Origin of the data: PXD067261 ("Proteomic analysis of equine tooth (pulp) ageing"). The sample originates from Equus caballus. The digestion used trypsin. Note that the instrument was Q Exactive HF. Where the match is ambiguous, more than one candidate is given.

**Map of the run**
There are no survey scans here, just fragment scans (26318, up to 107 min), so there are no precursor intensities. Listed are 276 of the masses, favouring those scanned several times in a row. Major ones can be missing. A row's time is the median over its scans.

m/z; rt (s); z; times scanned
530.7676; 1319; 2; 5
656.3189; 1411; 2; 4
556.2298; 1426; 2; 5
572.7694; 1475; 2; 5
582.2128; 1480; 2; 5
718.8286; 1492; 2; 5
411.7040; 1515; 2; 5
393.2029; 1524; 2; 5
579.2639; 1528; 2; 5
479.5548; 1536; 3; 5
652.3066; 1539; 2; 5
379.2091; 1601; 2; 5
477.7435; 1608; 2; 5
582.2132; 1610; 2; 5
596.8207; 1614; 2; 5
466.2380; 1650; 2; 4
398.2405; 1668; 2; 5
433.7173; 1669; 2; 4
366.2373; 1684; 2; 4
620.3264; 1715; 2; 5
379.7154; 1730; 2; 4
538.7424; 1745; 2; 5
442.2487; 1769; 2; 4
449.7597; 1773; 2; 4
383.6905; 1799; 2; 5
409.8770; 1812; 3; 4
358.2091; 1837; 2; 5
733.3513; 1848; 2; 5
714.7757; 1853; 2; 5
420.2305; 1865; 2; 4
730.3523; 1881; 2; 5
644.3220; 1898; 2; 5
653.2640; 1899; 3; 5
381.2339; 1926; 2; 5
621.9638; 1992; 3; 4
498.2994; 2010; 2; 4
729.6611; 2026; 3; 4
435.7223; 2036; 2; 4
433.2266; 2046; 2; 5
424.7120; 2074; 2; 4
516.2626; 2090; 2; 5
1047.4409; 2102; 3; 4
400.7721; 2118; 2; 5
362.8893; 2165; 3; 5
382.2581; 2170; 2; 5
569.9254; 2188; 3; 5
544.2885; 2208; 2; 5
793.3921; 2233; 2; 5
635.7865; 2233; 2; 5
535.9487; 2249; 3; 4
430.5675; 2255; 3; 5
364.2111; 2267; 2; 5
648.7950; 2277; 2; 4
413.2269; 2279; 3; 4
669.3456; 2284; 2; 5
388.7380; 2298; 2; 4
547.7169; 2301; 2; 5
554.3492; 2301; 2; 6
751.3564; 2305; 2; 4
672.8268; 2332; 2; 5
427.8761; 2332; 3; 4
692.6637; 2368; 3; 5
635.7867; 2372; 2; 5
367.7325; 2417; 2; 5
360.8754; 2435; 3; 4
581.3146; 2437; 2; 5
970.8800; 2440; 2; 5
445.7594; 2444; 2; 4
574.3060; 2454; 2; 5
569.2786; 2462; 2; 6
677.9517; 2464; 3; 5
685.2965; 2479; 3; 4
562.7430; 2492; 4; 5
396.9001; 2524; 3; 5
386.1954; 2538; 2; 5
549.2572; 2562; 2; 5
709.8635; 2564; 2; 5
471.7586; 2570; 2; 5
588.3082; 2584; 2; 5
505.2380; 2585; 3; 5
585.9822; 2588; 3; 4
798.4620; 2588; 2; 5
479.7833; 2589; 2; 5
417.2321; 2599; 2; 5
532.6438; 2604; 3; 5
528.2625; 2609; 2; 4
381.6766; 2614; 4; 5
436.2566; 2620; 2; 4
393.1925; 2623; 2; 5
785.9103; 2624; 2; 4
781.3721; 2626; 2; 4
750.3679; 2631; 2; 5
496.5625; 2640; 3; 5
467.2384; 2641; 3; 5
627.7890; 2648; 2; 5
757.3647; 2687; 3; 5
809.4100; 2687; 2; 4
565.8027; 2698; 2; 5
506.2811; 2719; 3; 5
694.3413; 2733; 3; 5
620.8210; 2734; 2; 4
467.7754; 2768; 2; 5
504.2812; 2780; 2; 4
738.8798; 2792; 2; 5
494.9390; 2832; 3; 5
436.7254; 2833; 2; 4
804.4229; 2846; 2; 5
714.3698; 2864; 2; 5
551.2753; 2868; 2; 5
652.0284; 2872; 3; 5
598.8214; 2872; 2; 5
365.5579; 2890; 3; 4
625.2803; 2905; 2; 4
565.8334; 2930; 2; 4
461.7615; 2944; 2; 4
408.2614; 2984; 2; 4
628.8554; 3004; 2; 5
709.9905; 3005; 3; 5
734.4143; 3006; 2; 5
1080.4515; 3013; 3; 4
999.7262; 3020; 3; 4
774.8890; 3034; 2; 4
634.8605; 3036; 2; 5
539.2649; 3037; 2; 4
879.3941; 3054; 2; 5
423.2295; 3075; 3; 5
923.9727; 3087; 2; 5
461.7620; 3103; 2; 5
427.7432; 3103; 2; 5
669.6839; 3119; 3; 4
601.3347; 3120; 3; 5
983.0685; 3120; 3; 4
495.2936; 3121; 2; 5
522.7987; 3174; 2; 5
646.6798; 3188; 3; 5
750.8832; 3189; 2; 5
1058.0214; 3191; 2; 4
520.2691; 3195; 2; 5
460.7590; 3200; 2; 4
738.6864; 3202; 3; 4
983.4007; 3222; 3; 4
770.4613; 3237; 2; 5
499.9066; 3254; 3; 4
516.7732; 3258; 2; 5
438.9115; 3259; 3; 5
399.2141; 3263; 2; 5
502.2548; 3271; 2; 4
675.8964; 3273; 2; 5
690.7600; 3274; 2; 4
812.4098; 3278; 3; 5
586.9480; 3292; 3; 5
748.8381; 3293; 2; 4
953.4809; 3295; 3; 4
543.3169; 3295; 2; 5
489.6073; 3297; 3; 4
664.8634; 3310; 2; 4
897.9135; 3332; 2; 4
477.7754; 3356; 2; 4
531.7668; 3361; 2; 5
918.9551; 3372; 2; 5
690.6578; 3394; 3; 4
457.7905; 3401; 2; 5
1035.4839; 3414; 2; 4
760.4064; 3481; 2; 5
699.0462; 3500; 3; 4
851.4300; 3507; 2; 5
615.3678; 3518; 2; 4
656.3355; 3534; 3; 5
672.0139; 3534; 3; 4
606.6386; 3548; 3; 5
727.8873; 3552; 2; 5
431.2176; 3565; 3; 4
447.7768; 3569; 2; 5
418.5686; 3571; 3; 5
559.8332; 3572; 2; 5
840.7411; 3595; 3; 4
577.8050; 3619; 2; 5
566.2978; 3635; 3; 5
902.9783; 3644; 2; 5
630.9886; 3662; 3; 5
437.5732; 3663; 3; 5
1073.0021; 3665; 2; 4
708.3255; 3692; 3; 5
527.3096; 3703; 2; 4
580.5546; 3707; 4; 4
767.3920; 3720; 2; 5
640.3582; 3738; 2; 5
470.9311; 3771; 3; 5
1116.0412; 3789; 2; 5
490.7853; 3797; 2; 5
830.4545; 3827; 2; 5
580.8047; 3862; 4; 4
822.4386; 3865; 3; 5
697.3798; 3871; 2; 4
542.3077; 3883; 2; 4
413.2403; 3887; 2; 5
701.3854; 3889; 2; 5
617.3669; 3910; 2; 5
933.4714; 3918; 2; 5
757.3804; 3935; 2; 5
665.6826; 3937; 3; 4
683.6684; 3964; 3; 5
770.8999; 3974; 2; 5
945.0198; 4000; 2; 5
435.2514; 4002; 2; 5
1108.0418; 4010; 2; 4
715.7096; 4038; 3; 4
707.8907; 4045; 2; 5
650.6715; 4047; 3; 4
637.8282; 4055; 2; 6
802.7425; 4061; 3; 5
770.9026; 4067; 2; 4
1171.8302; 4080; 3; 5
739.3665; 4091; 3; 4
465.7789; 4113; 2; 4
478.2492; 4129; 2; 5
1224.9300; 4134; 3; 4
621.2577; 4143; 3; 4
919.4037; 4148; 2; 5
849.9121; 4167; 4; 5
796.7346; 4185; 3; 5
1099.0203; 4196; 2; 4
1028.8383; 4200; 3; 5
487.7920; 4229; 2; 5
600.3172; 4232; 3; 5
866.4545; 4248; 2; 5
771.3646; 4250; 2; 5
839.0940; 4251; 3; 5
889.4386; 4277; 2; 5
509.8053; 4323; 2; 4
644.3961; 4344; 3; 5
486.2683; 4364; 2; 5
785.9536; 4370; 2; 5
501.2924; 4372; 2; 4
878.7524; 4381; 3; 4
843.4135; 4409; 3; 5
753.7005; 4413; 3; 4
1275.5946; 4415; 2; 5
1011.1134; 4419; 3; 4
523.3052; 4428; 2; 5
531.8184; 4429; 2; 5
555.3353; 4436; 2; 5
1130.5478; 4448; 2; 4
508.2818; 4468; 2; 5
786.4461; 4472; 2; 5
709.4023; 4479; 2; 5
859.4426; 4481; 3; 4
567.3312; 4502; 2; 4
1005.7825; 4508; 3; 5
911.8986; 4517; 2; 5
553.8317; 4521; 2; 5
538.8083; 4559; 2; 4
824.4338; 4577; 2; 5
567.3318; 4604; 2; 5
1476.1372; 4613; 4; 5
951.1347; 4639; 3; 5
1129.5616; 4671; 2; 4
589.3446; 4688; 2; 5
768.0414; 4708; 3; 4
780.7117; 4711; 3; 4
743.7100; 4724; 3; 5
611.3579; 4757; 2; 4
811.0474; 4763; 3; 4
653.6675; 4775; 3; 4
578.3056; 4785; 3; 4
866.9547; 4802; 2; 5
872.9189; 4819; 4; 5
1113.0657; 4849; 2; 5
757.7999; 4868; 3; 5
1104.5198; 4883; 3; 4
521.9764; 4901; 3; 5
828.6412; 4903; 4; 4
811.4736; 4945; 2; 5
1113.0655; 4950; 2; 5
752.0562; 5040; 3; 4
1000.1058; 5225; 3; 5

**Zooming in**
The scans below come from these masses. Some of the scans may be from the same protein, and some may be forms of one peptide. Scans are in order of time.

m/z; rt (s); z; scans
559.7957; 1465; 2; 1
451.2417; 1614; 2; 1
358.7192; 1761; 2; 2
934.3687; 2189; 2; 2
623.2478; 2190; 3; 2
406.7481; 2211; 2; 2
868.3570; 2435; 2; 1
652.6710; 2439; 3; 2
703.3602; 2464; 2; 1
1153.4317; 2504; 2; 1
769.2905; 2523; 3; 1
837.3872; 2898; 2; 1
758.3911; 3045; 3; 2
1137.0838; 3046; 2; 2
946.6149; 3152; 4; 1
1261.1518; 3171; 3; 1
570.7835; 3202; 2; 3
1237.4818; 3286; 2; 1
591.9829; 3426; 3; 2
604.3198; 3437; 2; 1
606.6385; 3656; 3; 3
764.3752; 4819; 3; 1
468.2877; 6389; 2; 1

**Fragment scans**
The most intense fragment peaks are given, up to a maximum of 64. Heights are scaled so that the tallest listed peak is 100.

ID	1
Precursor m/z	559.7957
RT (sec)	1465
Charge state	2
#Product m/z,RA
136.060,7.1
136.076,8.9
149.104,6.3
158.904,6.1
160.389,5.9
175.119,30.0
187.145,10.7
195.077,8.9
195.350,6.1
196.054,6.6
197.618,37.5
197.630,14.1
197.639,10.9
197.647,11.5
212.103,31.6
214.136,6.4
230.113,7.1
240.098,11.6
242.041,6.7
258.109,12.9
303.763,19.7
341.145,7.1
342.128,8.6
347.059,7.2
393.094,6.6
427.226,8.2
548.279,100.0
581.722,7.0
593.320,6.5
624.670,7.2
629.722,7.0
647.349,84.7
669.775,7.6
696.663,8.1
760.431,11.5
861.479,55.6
Ranked matches:
- QETIVGGGTTR [99%]
Annotated peaks: 548.279 (y6), 647.349 (y7), 861.479 (y9), 175.119 (y1), 258.109 (b2), 240.098 (b2-18), 760.431 (y8), 342.128 (b3-17), 341.145 (b3-18), 230.113 (a2)

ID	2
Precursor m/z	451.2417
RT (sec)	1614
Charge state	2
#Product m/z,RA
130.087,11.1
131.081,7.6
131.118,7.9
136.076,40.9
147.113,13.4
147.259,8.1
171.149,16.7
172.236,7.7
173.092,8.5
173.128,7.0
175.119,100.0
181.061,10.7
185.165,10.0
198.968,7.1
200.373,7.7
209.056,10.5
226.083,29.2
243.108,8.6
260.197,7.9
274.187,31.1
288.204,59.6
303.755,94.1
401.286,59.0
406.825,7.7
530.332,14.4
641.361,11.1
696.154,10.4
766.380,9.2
Ranked matches:
- ENQELLR [80%]
- none of these [20%]
Annotated peaks: 175.119 (y1), 288.204 (y2), 401.286 (y3), 226.083 (b2-18), 530.332 (y4), 641.361 (y5-17), 243.108 (int NQ)

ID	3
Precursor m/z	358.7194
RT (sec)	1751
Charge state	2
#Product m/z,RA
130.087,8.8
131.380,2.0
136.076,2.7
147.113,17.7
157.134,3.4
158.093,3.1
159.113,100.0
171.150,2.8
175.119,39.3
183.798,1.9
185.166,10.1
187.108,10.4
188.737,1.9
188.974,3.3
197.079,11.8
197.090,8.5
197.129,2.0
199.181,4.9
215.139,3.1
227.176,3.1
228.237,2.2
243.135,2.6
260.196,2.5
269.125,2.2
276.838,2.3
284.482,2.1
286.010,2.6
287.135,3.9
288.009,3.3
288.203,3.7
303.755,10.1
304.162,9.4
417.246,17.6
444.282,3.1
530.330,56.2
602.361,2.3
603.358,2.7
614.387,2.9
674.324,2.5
Ranked matches: no confident match

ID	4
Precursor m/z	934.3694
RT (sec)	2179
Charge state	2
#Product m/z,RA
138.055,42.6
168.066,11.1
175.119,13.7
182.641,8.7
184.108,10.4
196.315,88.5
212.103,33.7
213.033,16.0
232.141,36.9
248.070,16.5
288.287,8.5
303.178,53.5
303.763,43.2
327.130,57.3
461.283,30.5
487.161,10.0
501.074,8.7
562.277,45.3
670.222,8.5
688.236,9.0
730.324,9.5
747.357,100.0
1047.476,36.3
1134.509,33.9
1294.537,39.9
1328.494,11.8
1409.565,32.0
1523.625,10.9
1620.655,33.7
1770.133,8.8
Ranked matches:
- SC(cam)PNDC(cam)SNWGQC(cam)VAGR [99%]
Annotated peaks: 747.357 (y7), 327.130 (int PND), 303.178 (y3), 562.277 (y5), 1294.537 (y11), 232.141 (y2), 1047.476 (y9), 1134.509 (y10), 1620.655 (y14), 212.103 (int PN), 1409.565 (y12), 248.070 (b2), 175.119 (y1), 1523.625 (y13), 184.108 (int PN-28), 487.161 (int C(cam)PND), 730.324 (y7-17), 688.236 (int PNDC(cam)SN)

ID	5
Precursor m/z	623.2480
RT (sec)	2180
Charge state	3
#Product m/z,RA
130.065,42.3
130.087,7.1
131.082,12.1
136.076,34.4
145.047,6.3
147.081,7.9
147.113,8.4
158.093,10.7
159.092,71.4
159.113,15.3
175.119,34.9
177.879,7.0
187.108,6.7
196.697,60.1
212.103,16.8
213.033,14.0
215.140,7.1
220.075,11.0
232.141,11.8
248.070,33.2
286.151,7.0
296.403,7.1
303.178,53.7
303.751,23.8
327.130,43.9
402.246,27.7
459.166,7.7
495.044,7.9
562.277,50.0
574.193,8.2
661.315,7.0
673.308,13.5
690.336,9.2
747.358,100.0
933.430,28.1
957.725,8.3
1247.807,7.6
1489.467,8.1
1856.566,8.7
Same neutral mass as scan 4, at another charge and at about the same time. Recurring here: scan 4's b2, y1, y2, y3, y5 and y7.
Ranked matches:
- SC(cam)PNDC(cam)SNWGQC(cam)VAGR [99%]
Annotated peaks: 747.358 (y7), 159.092 (imm. W), 303.178 (y3), 562.277 (y5), 327.130 (int PND), 175.119 (y1), 248.070 (b2), 933.430 (y8), 402.246 (y4), 212.103 (int PN), 673.308 (y6-17), 232.141 (y2), 220.075 (a2), 158.093 (y1-17), 690.336 (y6), 574.193 (b5), 459.166 (b4), 286.151 (y3-17)

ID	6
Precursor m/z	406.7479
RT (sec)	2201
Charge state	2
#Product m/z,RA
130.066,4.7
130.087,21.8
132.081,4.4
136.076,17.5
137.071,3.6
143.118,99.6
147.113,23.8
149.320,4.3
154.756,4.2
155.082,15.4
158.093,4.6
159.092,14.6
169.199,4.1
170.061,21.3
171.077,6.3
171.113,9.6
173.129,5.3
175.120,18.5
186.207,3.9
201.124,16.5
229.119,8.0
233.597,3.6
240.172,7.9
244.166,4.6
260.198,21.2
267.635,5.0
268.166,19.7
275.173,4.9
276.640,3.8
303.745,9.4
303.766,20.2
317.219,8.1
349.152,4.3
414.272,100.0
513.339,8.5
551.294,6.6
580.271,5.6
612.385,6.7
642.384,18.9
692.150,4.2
Ranked matches:
- AVEVPGLK [99%]
Annotated peaks: 414.272 (y4), 143.118 (a2), 147.113 (y1), 130.087 (y1-17), 260.198 (y2), 268.166 (int PGL), 642.384 (y6), 201.124 (int VE-28), 155.082 (int PG), 171.113 (b2), 513.339 (y5), 317.219 (y3), 229.119 (int VE)

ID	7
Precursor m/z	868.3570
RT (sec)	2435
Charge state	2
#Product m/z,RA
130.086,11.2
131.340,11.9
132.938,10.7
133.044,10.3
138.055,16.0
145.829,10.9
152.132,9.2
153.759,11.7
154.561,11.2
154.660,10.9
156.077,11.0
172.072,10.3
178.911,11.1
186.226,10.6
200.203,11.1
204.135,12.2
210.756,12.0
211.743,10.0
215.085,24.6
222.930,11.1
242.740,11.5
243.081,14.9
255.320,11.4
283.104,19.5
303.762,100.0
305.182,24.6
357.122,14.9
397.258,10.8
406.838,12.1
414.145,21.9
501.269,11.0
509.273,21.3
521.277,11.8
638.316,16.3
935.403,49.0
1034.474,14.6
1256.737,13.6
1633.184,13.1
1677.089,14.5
Ranked matches:
- C(pyrocam)VNGQC(cam)VC(cam)HEGFTGK [75%]
- none of these [25%]
Annotated peaks: 935.403 (y8), 305.182 (y3), 215.085 (a2), 414.145 (b4), 509.273 (y5), 638.316 (y6), 243.081 (b2), 357.122 (b3), 1034.474 (y9), 204.135 (y2), 130.086 (y1-17), 133.044 (imm. C(cam))

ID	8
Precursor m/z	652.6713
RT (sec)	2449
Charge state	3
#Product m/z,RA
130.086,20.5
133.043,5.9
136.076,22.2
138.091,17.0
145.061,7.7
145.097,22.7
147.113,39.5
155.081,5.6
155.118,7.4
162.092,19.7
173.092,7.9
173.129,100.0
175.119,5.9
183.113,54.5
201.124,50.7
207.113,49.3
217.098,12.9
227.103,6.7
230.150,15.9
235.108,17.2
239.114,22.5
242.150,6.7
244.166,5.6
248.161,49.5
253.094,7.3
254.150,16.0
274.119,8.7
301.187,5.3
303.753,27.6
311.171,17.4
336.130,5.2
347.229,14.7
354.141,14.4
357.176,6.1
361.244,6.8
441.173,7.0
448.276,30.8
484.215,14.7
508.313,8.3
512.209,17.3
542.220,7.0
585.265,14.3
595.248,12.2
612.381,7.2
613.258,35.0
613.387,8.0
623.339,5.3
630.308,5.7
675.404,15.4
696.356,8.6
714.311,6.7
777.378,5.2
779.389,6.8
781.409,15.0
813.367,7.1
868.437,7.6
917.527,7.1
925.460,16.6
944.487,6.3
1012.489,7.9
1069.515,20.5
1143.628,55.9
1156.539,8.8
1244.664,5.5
Ranked matches:
- VTASTDHTPELENLTVTK [99%]
Annotated peaks: 173.129 (a2), 1143.628 (y10), 183.113 (b2-18), 201.124 (b2), 248.161 (y2), 147.113 (y1), 448.276 (y4), 145.097 (int TA-28), 239.114 (int HT), 130.086 (y1-17), 254.150 (b3-18), 230.150 (y2-18), 675.404 (y6), 347.229 (y3), 354.141 (int TDH), 696.356 (int PELENL), 173.092 (int TA), 253.094 (int DH), 917.527 (y8), 813.367 (b8), 441.173 (int STDH), 227.103 (int PE), 357.176 (int LEN), 244.166 (a3), 155.081 (int TA-18), 1244.664 (y11), 336.130 (int TDH-18)

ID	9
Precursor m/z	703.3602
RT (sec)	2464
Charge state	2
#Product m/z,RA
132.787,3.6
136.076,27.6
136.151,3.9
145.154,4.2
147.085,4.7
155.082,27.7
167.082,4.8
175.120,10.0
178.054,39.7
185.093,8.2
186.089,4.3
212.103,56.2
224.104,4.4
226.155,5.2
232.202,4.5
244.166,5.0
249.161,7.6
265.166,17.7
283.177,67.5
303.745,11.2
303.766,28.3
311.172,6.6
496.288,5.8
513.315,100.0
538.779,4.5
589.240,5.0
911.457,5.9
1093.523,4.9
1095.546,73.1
Ranked matches:
- GPGVPSGPEDPLQR [90%]
Annotated peaks: 513.315 (y4), 1095.546 (y10), 283.177 (a4), 212.103 (b3), 155.082 (b2), 175.120 (y1), 185.093 (int PS), 311.172 (b4), 911.457 (y8), 496.288 (y4-17), 167.082 (int PS-18)

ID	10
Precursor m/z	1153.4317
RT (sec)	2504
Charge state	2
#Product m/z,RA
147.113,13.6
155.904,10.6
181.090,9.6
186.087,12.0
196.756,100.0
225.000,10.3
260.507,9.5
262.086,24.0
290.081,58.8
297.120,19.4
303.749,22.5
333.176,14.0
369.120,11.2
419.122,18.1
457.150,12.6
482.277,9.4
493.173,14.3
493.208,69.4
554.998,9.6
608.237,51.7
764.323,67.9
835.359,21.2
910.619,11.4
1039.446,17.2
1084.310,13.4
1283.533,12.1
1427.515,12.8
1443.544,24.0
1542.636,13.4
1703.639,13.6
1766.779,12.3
Ranked matches:
- C(cam)EEGQC(cam)VC(cam)DEGFAGVDC(cam)GEK [99%]
Annotated peaks: 493.208 (y4), 764.323 (y7), 290.081 (b2), 608.237 (y5), 262.086 (a2), 1443.544 (y13), 835.359 (y8), 419.122 (b3), 1039.446 (y10), 333.176 (y3), 147.113 (y1), 1542.636 (y14), 1283.533 (y12), 186.087 (int GQ)

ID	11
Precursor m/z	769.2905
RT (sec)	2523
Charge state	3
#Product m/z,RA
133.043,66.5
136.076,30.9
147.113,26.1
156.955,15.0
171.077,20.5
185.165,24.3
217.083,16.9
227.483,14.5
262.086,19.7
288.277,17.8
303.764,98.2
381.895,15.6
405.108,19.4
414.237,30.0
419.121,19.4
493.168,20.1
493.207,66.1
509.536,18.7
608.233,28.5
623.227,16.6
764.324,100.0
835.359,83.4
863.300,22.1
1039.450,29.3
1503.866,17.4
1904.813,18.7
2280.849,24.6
Same neutral mass as scan 10, in a different charge state and at about the same time. Recurring here: scan 10's b3, y1, y4, y5, y7, y8 and y10.
Ranked matches:
- C(cam)EEGQC(cam)VC(cam)DEGFAGVDC(cam)GEK [90%]
Annotated peaks: 764.324 (y7), 835.359 (y8), 133.043 (a1), 493.207 (y4), 1039.450 (y10), 608.233 (y5), 147.113 (y1), 863.300 (b7), 262.086 (a2), 405.108 (int C(cam)DE), 419.121 (b3)

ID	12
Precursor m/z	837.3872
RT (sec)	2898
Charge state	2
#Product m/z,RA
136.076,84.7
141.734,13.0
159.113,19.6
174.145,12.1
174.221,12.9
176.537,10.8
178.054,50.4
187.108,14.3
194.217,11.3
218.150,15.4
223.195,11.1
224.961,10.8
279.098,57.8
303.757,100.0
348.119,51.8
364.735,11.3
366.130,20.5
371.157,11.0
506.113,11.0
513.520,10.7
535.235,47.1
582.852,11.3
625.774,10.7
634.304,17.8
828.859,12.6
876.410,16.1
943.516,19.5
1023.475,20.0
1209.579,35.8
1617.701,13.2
Ranked matches:
- YDSVSVFNGAVSDDAK [99%]
Annotated peaks: 136.076 (imm. Y), 279.098 (b2), 348.119 (b3-18), 535.235 (y5), 1209.579 (y12), 366.130 (b3), 1023.475 (y10), 159.113 (int SV-28), 634.304 (y6), 876.410 (y9), 218.150 (y2), 187.108 (int SV)

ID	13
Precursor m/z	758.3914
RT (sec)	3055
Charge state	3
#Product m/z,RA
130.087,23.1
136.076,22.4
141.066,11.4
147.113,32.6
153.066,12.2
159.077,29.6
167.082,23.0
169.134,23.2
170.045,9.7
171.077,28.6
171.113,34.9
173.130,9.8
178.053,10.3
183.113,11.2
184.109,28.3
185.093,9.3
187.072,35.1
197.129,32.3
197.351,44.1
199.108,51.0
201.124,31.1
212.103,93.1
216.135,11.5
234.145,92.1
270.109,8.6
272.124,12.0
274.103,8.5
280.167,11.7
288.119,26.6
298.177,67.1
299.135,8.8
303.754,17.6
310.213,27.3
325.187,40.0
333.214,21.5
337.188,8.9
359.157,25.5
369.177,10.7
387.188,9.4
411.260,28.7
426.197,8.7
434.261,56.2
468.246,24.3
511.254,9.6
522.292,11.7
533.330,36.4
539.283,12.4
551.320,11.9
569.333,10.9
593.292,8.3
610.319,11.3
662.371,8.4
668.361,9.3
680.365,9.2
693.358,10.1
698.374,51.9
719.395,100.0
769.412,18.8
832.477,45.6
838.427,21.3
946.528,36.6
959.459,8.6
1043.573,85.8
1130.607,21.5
Ranked matches:
- TPVLSAEASTGESPNLGEVTVSK [99%]
Annotated peaks: 719.395 (y7), 212.103 (int PN), 234.145 (y2), 1043.573 (y10), 298.177 (b3), 434.261 (y4), 698.374 (b7), 199.108 (b2), 832.477 (y8), 325.187 (int PNL), 946.528 (y9), 533.330 (y5), 187.072 (int GE), 171.113 (a2), 147.113 (y1), 197.129 (int PV), 201.124 (int LS), 159.077 (int SA), 411.260 (b4), 184.109 (int PN-28), 310.213 (int PVL), 288.119 (int SAE), 359.157 (int SAEA), 169.134 (int PV-28), 130.087 (y1-17), 167.082 (int SP-18), 333.214 (y3), 1130.607 (y11), 838.427 (b9-18), 769.412 (b8), 272.124 (int AEA), 551.320 (b6-18), 280.167 (b3-18), 522.292 (y10^2), 216.135 (y2-18), 141.066 (int SA-18), 610.319 (int PNLGEV), 183.113 (int LS-18), 569.333 (b6), 173.130 (int LS-28), 511.254 (int PNLGE), 387.188 (int GEVT), 185.093 (int SP), 680.365 (b7-18), 299.135 (int SPN), 270.109 (int SAE-18), 274.103 (int GES), 662.371 (y6)

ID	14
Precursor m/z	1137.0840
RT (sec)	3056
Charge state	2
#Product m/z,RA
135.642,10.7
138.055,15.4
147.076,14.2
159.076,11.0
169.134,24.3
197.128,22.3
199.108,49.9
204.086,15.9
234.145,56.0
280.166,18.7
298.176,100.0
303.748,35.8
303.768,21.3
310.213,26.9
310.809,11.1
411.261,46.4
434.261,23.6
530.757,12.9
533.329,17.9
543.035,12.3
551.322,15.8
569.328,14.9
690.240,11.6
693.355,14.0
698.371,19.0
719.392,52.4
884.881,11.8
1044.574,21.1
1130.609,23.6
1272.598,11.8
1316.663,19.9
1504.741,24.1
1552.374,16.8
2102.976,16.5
Same neutral mass as scan 13, at another charge and at about the same time. The peaks in common include that scan's b4, b6, b7, y2, y4, y5, y7 and y11.
Ranked matches:
- TPVLSAEASTGESPNLGEVTVSK [99%]
Annotated peaks: 298.176 (b3), 234.145 (y2), 719.392 (y7), 199.108 (b2), 411.261 (b4), 310.213 (int PVL), 169.134 (int PV-28), 1504.741 (y15), 1130.609 (y11), 434.261 (y4), 197.128 (int PV), 1316.663 (y13), 698.371 (b7), 280.166 (b3-18), 533.329 (y5), 551.322 (b6-18), 569.328 (b6), 159.076 (int SA)

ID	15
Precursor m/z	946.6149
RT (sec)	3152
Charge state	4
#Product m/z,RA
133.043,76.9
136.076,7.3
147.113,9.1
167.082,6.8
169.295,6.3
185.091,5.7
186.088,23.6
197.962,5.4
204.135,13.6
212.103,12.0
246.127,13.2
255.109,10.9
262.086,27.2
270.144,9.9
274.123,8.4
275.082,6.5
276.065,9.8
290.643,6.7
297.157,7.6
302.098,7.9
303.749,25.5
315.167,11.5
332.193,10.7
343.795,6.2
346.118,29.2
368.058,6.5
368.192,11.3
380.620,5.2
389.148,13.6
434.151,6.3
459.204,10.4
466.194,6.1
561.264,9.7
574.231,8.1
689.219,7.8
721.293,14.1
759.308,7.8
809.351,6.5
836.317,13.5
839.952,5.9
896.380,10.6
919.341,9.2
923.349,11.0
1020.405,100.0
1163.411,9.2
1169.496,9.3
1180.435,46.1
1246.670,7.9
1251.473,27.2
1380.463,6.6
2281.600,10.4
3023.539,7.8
Ranked matches:
- GQC(cam)LDGQC(cam)LC(cam)DEGFTGEDC(cam)SQLAC(cam)PSDC(cam)NDQGK at M+2 [98%]
Annotated peaks: 1020.405 (y9), 133.043 (imm. C(cam)), 1180.435 (y10), 346.118 (b3), 1251.473 (y11), 186.088 (b2), 721.293 (y6), 389.148 (int C(cam)LD), 204.135 (y2), 836.317 (y7), 246.127 (int C(cam)L-28), 315.167 (y3-17), 923.349 (y8), 332.193 (y3), 459.204 (b4), 276.065 (int C(cam)D), 561.264 (y5), 919.341 (b8), 1163.411 (y10-17), 147.113 (y1), 274.123 (int C(cam)L), 574.231 (b5), 302.098 (int DEG), 759.308 (b7), 689.219 (int PSDC(cam)ND), 167.082 (int PS-18), 275.082 (int C(cam)N), 434.151 (int C(cam)LC(cam)), 185.091 (int PS)

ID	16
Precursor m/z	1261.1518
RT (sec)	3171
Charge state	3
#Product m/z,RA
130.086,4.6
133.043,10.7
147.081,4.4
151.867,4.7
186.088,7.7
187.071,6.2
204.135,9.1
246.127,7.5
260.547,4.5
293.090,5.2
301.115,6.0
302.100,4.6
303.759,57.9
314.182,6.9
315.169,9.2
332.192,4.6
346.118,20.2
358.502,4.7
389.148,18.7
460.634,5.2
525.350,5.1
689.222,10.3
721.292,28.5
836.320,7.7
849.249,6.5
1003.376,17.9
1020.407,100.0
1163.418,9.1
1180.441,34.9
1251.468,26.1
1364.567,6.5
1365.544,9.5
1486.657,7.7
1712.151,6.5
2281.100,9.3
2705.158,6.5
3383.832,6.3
Ranked matches:
- GQC(cam)LDGQC(cam)LC(cam)DEGFTGEDC(cam)SQLAC(cam)PSDC(cam)NDQGK [90%]
Annotated peaks: 1020.407 (y9), 1180.441 (y10), 721.292 (y6), 1251.468 (y11), 346.118 (b3), 389.148 (int C(cam)LD), 1003.376 (y9-17), 133.043 (imm. C(cam)), 689.222 (int PSDC(cam)ND), 315.169 (y3-17), 1163.418 (y10-17), 204.135 (y2), 836.320 (y7), 186.088 (b2), 314.182 (y3-18), 1364.567 (y12), 187.071 (int EG), 301.115 (int DGQ), 332.192 (y3), 302.100 (int DEG), 130.086 (y1-17)

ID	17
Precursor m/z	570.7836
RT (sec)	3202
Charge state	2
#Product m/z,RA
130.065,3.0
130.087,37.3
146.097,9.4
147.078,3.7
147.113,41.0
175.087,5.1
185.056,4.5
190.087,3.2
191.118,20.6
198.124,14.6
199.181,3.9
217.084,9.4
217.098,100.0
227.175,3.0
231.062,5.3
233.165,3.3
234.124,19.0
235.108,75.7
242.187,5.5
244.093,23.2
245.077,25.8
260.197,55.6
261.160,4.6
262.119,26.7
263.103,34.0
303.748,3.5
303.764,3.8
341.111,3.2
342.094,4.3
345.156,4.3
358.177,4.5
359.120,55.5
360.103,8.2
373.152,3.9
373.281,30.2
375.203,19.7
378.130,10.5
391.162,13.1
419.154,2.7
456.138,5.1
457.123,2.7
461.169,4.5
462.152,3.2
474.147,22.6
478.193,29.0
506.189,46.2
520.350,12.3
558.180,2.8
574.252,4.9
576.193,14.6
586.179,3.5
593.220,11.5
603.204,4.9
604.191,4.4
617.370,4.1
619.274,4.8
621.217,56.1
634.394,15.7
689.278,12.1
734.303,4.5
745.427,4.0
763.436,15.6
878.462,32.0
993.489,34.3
Ranked matches:
- FDDENFILK [99%]
Annotated peaks: 235.108 (a2), 621.217 (b5), 260.197 (y2), 359.120 (int DEN), 506.189 (int DENF), 147.113 (y1), 130.087 (y1-17), 993.489 (y8), 263.103 (b2), 878.462 (y7), 373.281 (y3), 262.119 (int NF), 245.077 (int DE), 244.093 (int EN), 474.147 (int DDEN), 375.203 (int NFI), 234.124 (int NF-28), 634.394 (y5), 763.436 (y6), 391.162 (int ENF), 520.350 (y4), 593.220 (a5), 378.130 (b3), 217.084 (int DE-28), 360.103 (int DDE), 242.187 (y2-18), 231.062 (int DD), 603.204 (b5-18), 261.160 (int FI), 604.191 (b5-17), 342.094 (int DDE-18), 617.370 (y5-17), 745.427 (y6-18), 373.152 (int ENF-18), 199.181 (int IL-28), 233.165 (int FI-28), 341.111 (int DEN-18), 227.175 (int IL)

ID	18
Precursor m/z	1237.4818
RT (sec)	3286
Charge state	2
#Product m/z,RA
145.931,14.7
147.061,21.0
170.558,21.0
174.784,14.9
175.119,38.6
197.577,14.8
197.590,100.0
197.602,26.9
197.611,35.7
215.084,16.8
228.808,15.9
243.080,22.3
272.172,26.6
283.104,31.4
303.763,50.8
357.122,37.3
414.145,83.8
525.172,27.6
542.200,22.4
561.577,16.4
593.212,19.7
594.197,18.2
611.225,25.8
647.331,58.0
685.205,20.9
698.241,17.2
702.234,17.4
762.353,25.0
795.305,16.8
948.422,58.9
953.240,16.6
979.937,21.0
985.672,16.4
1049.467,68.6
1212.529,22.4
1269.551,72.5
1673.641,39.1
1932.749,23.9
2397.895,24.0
Ranked matches:
- C(pyrocam)VNGQC(cam)VC(cam)DEGYTGEDC(cam)AQLR [75%]
- none of these [25%]
Annotated peaks: 414.145 (b4), 1269.551 (y11), 1049.467 (y9), 948.422 (y8), 647.331 (y5), 1673.641 (y14), 175.119 (y1), 357.122 (b3), 525.172 (b5-17), 762.353 (y6), 1932.749 (y16), 542.200 (b5), 1212.529 (y10), 243.080 (b2), 685.205 (b6-17), 702.234 (b6), 215.084 (a2)

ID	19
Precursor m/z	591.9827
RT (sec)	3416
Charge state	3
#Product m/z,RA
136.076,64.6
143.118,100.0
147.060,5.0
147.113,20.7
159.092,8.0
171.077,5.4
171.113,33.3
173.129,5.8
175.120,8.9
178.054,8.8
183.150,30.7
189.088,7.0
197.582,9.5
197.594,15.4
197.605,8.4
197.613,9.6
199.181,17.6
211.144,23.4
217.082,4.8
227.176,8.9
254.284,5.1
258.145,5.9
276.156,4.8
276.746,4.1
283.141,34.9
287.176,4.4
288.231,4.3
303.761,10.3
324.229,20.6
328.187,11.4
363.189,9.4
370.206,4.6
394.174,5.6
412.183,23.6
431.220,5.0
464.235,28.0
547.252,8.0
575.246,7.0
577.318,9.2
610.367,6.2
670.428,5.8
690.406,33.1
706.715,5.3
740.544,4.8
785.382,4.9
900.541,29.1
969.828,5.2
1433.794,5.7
Ranked matches:
- GLEPGQEYPILLTSEK [99%]
Annotated peaks: 143.118 (a2), 136.076 (imm. Y), 283.141 (int PGQ), 171.113 (b2), 690.406 (y6), 183.150 (int PI-28), 900.541 (y8), 464.235 (y4), 412.183 (int EPGQ), 211.144 (int PI), 147.113 (y1), 324.229 (int PIL), 199.181 (int IL-28), 363.189 (y3), 577.318 (y5), 227.176 (int IL), 189.088 (int TS), 575.246 (int PGQEY), 258.145 (y2-18), 171.077 (int TS-18), 276.156 (y2), 217.082 (int SE)

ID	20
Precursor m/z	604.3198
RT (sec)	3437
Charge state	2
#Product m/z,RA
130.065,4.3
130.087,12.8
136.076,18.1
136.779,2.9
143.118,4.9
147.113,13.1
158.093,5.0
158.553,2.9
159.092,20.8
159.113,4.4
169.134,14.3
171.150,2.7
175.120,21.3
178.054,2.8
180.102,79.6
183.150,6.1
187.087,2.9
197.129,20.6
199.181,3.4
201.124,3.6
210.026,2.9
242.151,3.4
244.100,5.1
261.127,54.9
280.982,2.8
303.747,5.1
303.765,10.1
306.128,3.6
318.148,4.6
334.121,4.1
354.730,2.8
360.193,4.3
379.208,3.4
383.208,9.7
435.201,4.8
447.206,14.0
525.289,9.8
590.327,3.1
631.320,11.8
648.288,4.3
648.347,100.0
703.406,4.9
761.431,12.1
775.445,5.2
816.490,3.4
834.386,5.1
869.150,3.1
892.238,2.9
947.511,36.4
Ranked matches:
- LM(ox)WIPVYGGR [90%]
Annotated peaks: 648.347 (y6), 261.127 (b2), 947.511 (y8), 175.120 (y1), 159.092 (imm. W), 197.129 (b2-64), 136.076 (imm. Y), 447.206 (b3), 761.431 (y7), 631.320 (y6-17), 383.208 (b3-64), 158.093 (y1-17), 435.201 (y4-17), 360.193 (int PVY), 334.121 (int M(ox)W), 306.128 (int M(ox)W-28)

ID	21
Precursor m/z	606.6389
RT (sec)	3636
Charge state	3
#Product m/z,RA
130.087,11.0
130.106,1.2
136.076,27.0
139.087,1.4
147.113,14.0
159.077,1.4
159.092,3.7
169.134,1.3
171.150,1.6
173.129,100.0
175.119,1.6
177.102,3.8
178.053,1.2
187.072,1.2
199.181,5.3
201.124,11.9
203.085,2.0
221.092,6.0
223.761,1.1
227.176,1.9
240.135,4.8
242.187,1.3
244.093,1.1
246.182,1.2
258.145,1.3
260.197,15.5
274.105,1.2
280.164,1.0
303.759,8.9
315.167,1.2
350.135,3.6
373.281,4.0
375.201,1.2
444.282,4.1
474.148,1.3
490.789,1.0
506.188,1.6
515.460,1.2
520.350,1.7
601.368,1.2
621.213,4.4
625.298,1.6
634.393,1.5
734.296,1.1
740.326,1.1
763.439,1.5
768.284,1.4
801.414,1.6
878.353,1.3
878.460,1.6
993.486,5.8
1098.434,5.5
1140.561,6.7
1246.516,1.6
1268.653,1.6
Relative to scan 17, the neutral mass is about 677.34 Da heavier. Recurring here: that scan's y1, y2, y3, y4, y5, y6, y7 and y8.
Ranked matches:
- SIYGEKFDDENFILK [98%]
Annotated peaks: 173.129 (a2), 136.076 (imm. Y), 260.197 (y2), 147.113 (y1), 201.124 (b2), 130.087 (y1-17), 1140.561 (y9), 221.092 (int YG), 993.486 (y8), 199.181 (int IL-28), 240.135 (int EK-18), 373.281 (y3), 350.135 (int YGE), 227.176 (int IL), 520.350 (y4), 1268.653 (y10), 506.188 (int DENF), 878.460 (y7), 763.439 (y6), 634.393 (y5), 159.077 (int GE-28), 258.145 (int EK), 474.148 (int DDEN), 242.187 (y2-18), 315.167 (int GEK), 187.072 (int GE), 375.201 (int NFI), 244.093 (int EN)

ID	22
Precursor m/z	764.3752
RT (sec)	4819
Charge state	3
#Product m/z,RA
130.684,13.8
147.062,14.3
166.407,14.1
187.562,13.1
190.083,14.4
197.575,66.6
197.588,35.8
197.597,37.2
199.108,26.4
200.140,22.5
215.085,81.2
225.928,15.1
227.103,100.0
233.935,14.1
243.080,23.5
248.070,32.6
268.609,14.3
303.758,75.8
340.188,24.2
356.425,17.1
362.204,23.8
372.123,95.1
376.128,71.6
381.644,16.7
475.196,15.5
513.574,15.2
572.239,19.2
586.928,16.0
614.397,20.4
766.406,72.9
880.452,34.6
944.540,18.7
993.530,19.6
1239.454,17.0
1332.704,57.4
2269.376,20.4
Ranked matches:
- C(pyrocam)VEISC(cam)QVPEILNGYAISQK [40%]
- none of these [60%]
Annotated peaks: 372.123 (b3), 215.085 (a2), 766.406 (y7), 376.128 (int SC(cam)Q), 1332.704 (y12), 880.452 (y8), 340.188 (int PEI), 362.204 (y3), 243.080 (b2), 993.530 (y9), 572.239 (b5), 475.196 (int SC(cam)QV)

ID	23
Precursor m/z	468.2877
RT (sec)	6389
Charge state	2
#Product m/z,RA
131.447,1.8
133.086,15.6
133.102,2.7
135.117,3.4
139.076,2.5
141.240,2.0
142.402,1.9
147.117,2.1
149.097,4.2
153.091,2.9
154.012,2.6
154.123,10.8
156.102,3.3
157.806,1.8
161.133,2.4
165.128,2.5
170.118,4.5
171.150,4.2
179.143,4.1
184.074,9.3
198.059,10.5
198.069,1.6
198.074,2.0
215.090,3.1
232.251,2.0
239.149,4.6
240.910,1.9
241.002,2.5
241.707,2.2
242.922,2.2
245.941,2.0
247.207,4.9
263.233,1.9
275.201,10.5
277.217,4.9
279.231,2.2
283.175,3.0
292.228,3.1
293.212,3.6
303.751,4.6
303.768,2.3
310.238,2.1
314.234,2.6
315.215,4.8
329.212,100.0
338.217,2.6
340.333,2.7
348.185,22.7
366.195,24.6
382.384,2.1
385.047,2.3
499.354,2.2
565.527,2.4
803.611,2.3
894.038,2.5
Ranked matches: not identified

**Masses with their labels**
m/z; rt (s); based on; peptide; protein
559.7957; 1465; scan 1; QETIVGGGTTR; COL14A1
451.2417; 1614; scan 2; ENQELLR (uncertain); NES, if the peptide is right
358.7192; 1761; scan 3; unknown; -
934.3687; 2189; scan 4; SC(cam)PNDC(cam)SNWGQC(cam)VAGR; TNC
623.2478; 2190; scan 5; SC(cam)PNDC(cam)SNWGQC(cam)VAGR; TNC
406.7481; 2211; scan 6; AVEVPGLK; TNC
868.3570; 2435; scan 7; C(pyrocam)VNGQC(cam)VC(cam)HEGFTGK (uncertain); TNC, if the peptide is right
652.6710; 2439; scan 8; VTASTDHTPELENLTVTK; TNC
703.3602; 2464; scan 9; GPGVPSGPEDPLQR; SLC4A1
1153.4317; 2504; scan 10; C(cam)EEGQC(cam)VC(cam)DEGFAGVDC(cam)GEK; TNC
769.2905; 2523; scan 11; C(cam)EEGQC(cam)VC(cam)DEGFAGVDC(cam)GEK; TNC
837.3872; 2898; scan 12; YDSVSVFNGAVSDDAK; PCOLCE
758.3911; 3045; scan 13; TPVLSAEASTGESPNLGEVTVSK; TNC
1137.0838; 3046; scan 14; TPVLSAEASTGESPNLGEVTVSK; TNC
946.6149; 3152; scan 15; GQC(cam)LDGQC(cam)LC(cam)DEGFTGEDC(cam)SQLAC(cam)PSDC(cam)NDQGK at M+2; TNC
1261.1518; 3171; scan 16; GQC(cam)LDGQC(cam)LC(cam)DEGFTGEDC(cam)SQLAC(cam)PSDC(cam)NDQGK; TNC
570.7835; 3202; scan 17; FDDENFILK; PPIA
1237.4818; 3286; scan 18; C(pyrocam)VNGQC(cam)VC(cam)DEGYTGEDC(cam)AQLR (uncertain); TNC, if the peptide is right
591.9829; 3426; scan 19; GLEPGQEYPILLTSEK; TNC
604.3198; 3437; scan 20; LM(ox)WIPVYGGR; COL14A1
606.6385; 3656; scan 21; SIYGEKFDDENFILK; PPIA
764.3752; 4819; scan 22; C(pyrocam)VEISC(cam)QVPEILNGYAISQK (only a guess); CFH, if the peptide is right
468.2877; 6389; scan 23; unknown; -

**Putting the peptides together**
- Scans 1 and 20: 2 peptides of Collagen alpha-1(XIV) chain (COL14A1, A0A9L0RD15). These scans cover residues 656-665 and 961-971 of its 1796 residues.
- Scans 4, 5, 6, 8, 10, 11, 13, 14, 15, 16 and 19: 7 peptides of Tenascin (TNC, A0A3Q2HD92). These scans cover residues 198-230, 356-375, 593-608, 1042-1057, 1067-1084, 1128-1135 and 1153-1175 of its 2384 residues. Scans 7 and 18 may belong here too.
- Scans 17 and 21: 2 peptides of Peptidyl-prolyl cis-trans isomerase (PPIA, F6X6A6). These scans cover residues 77-91 of its 164 residues.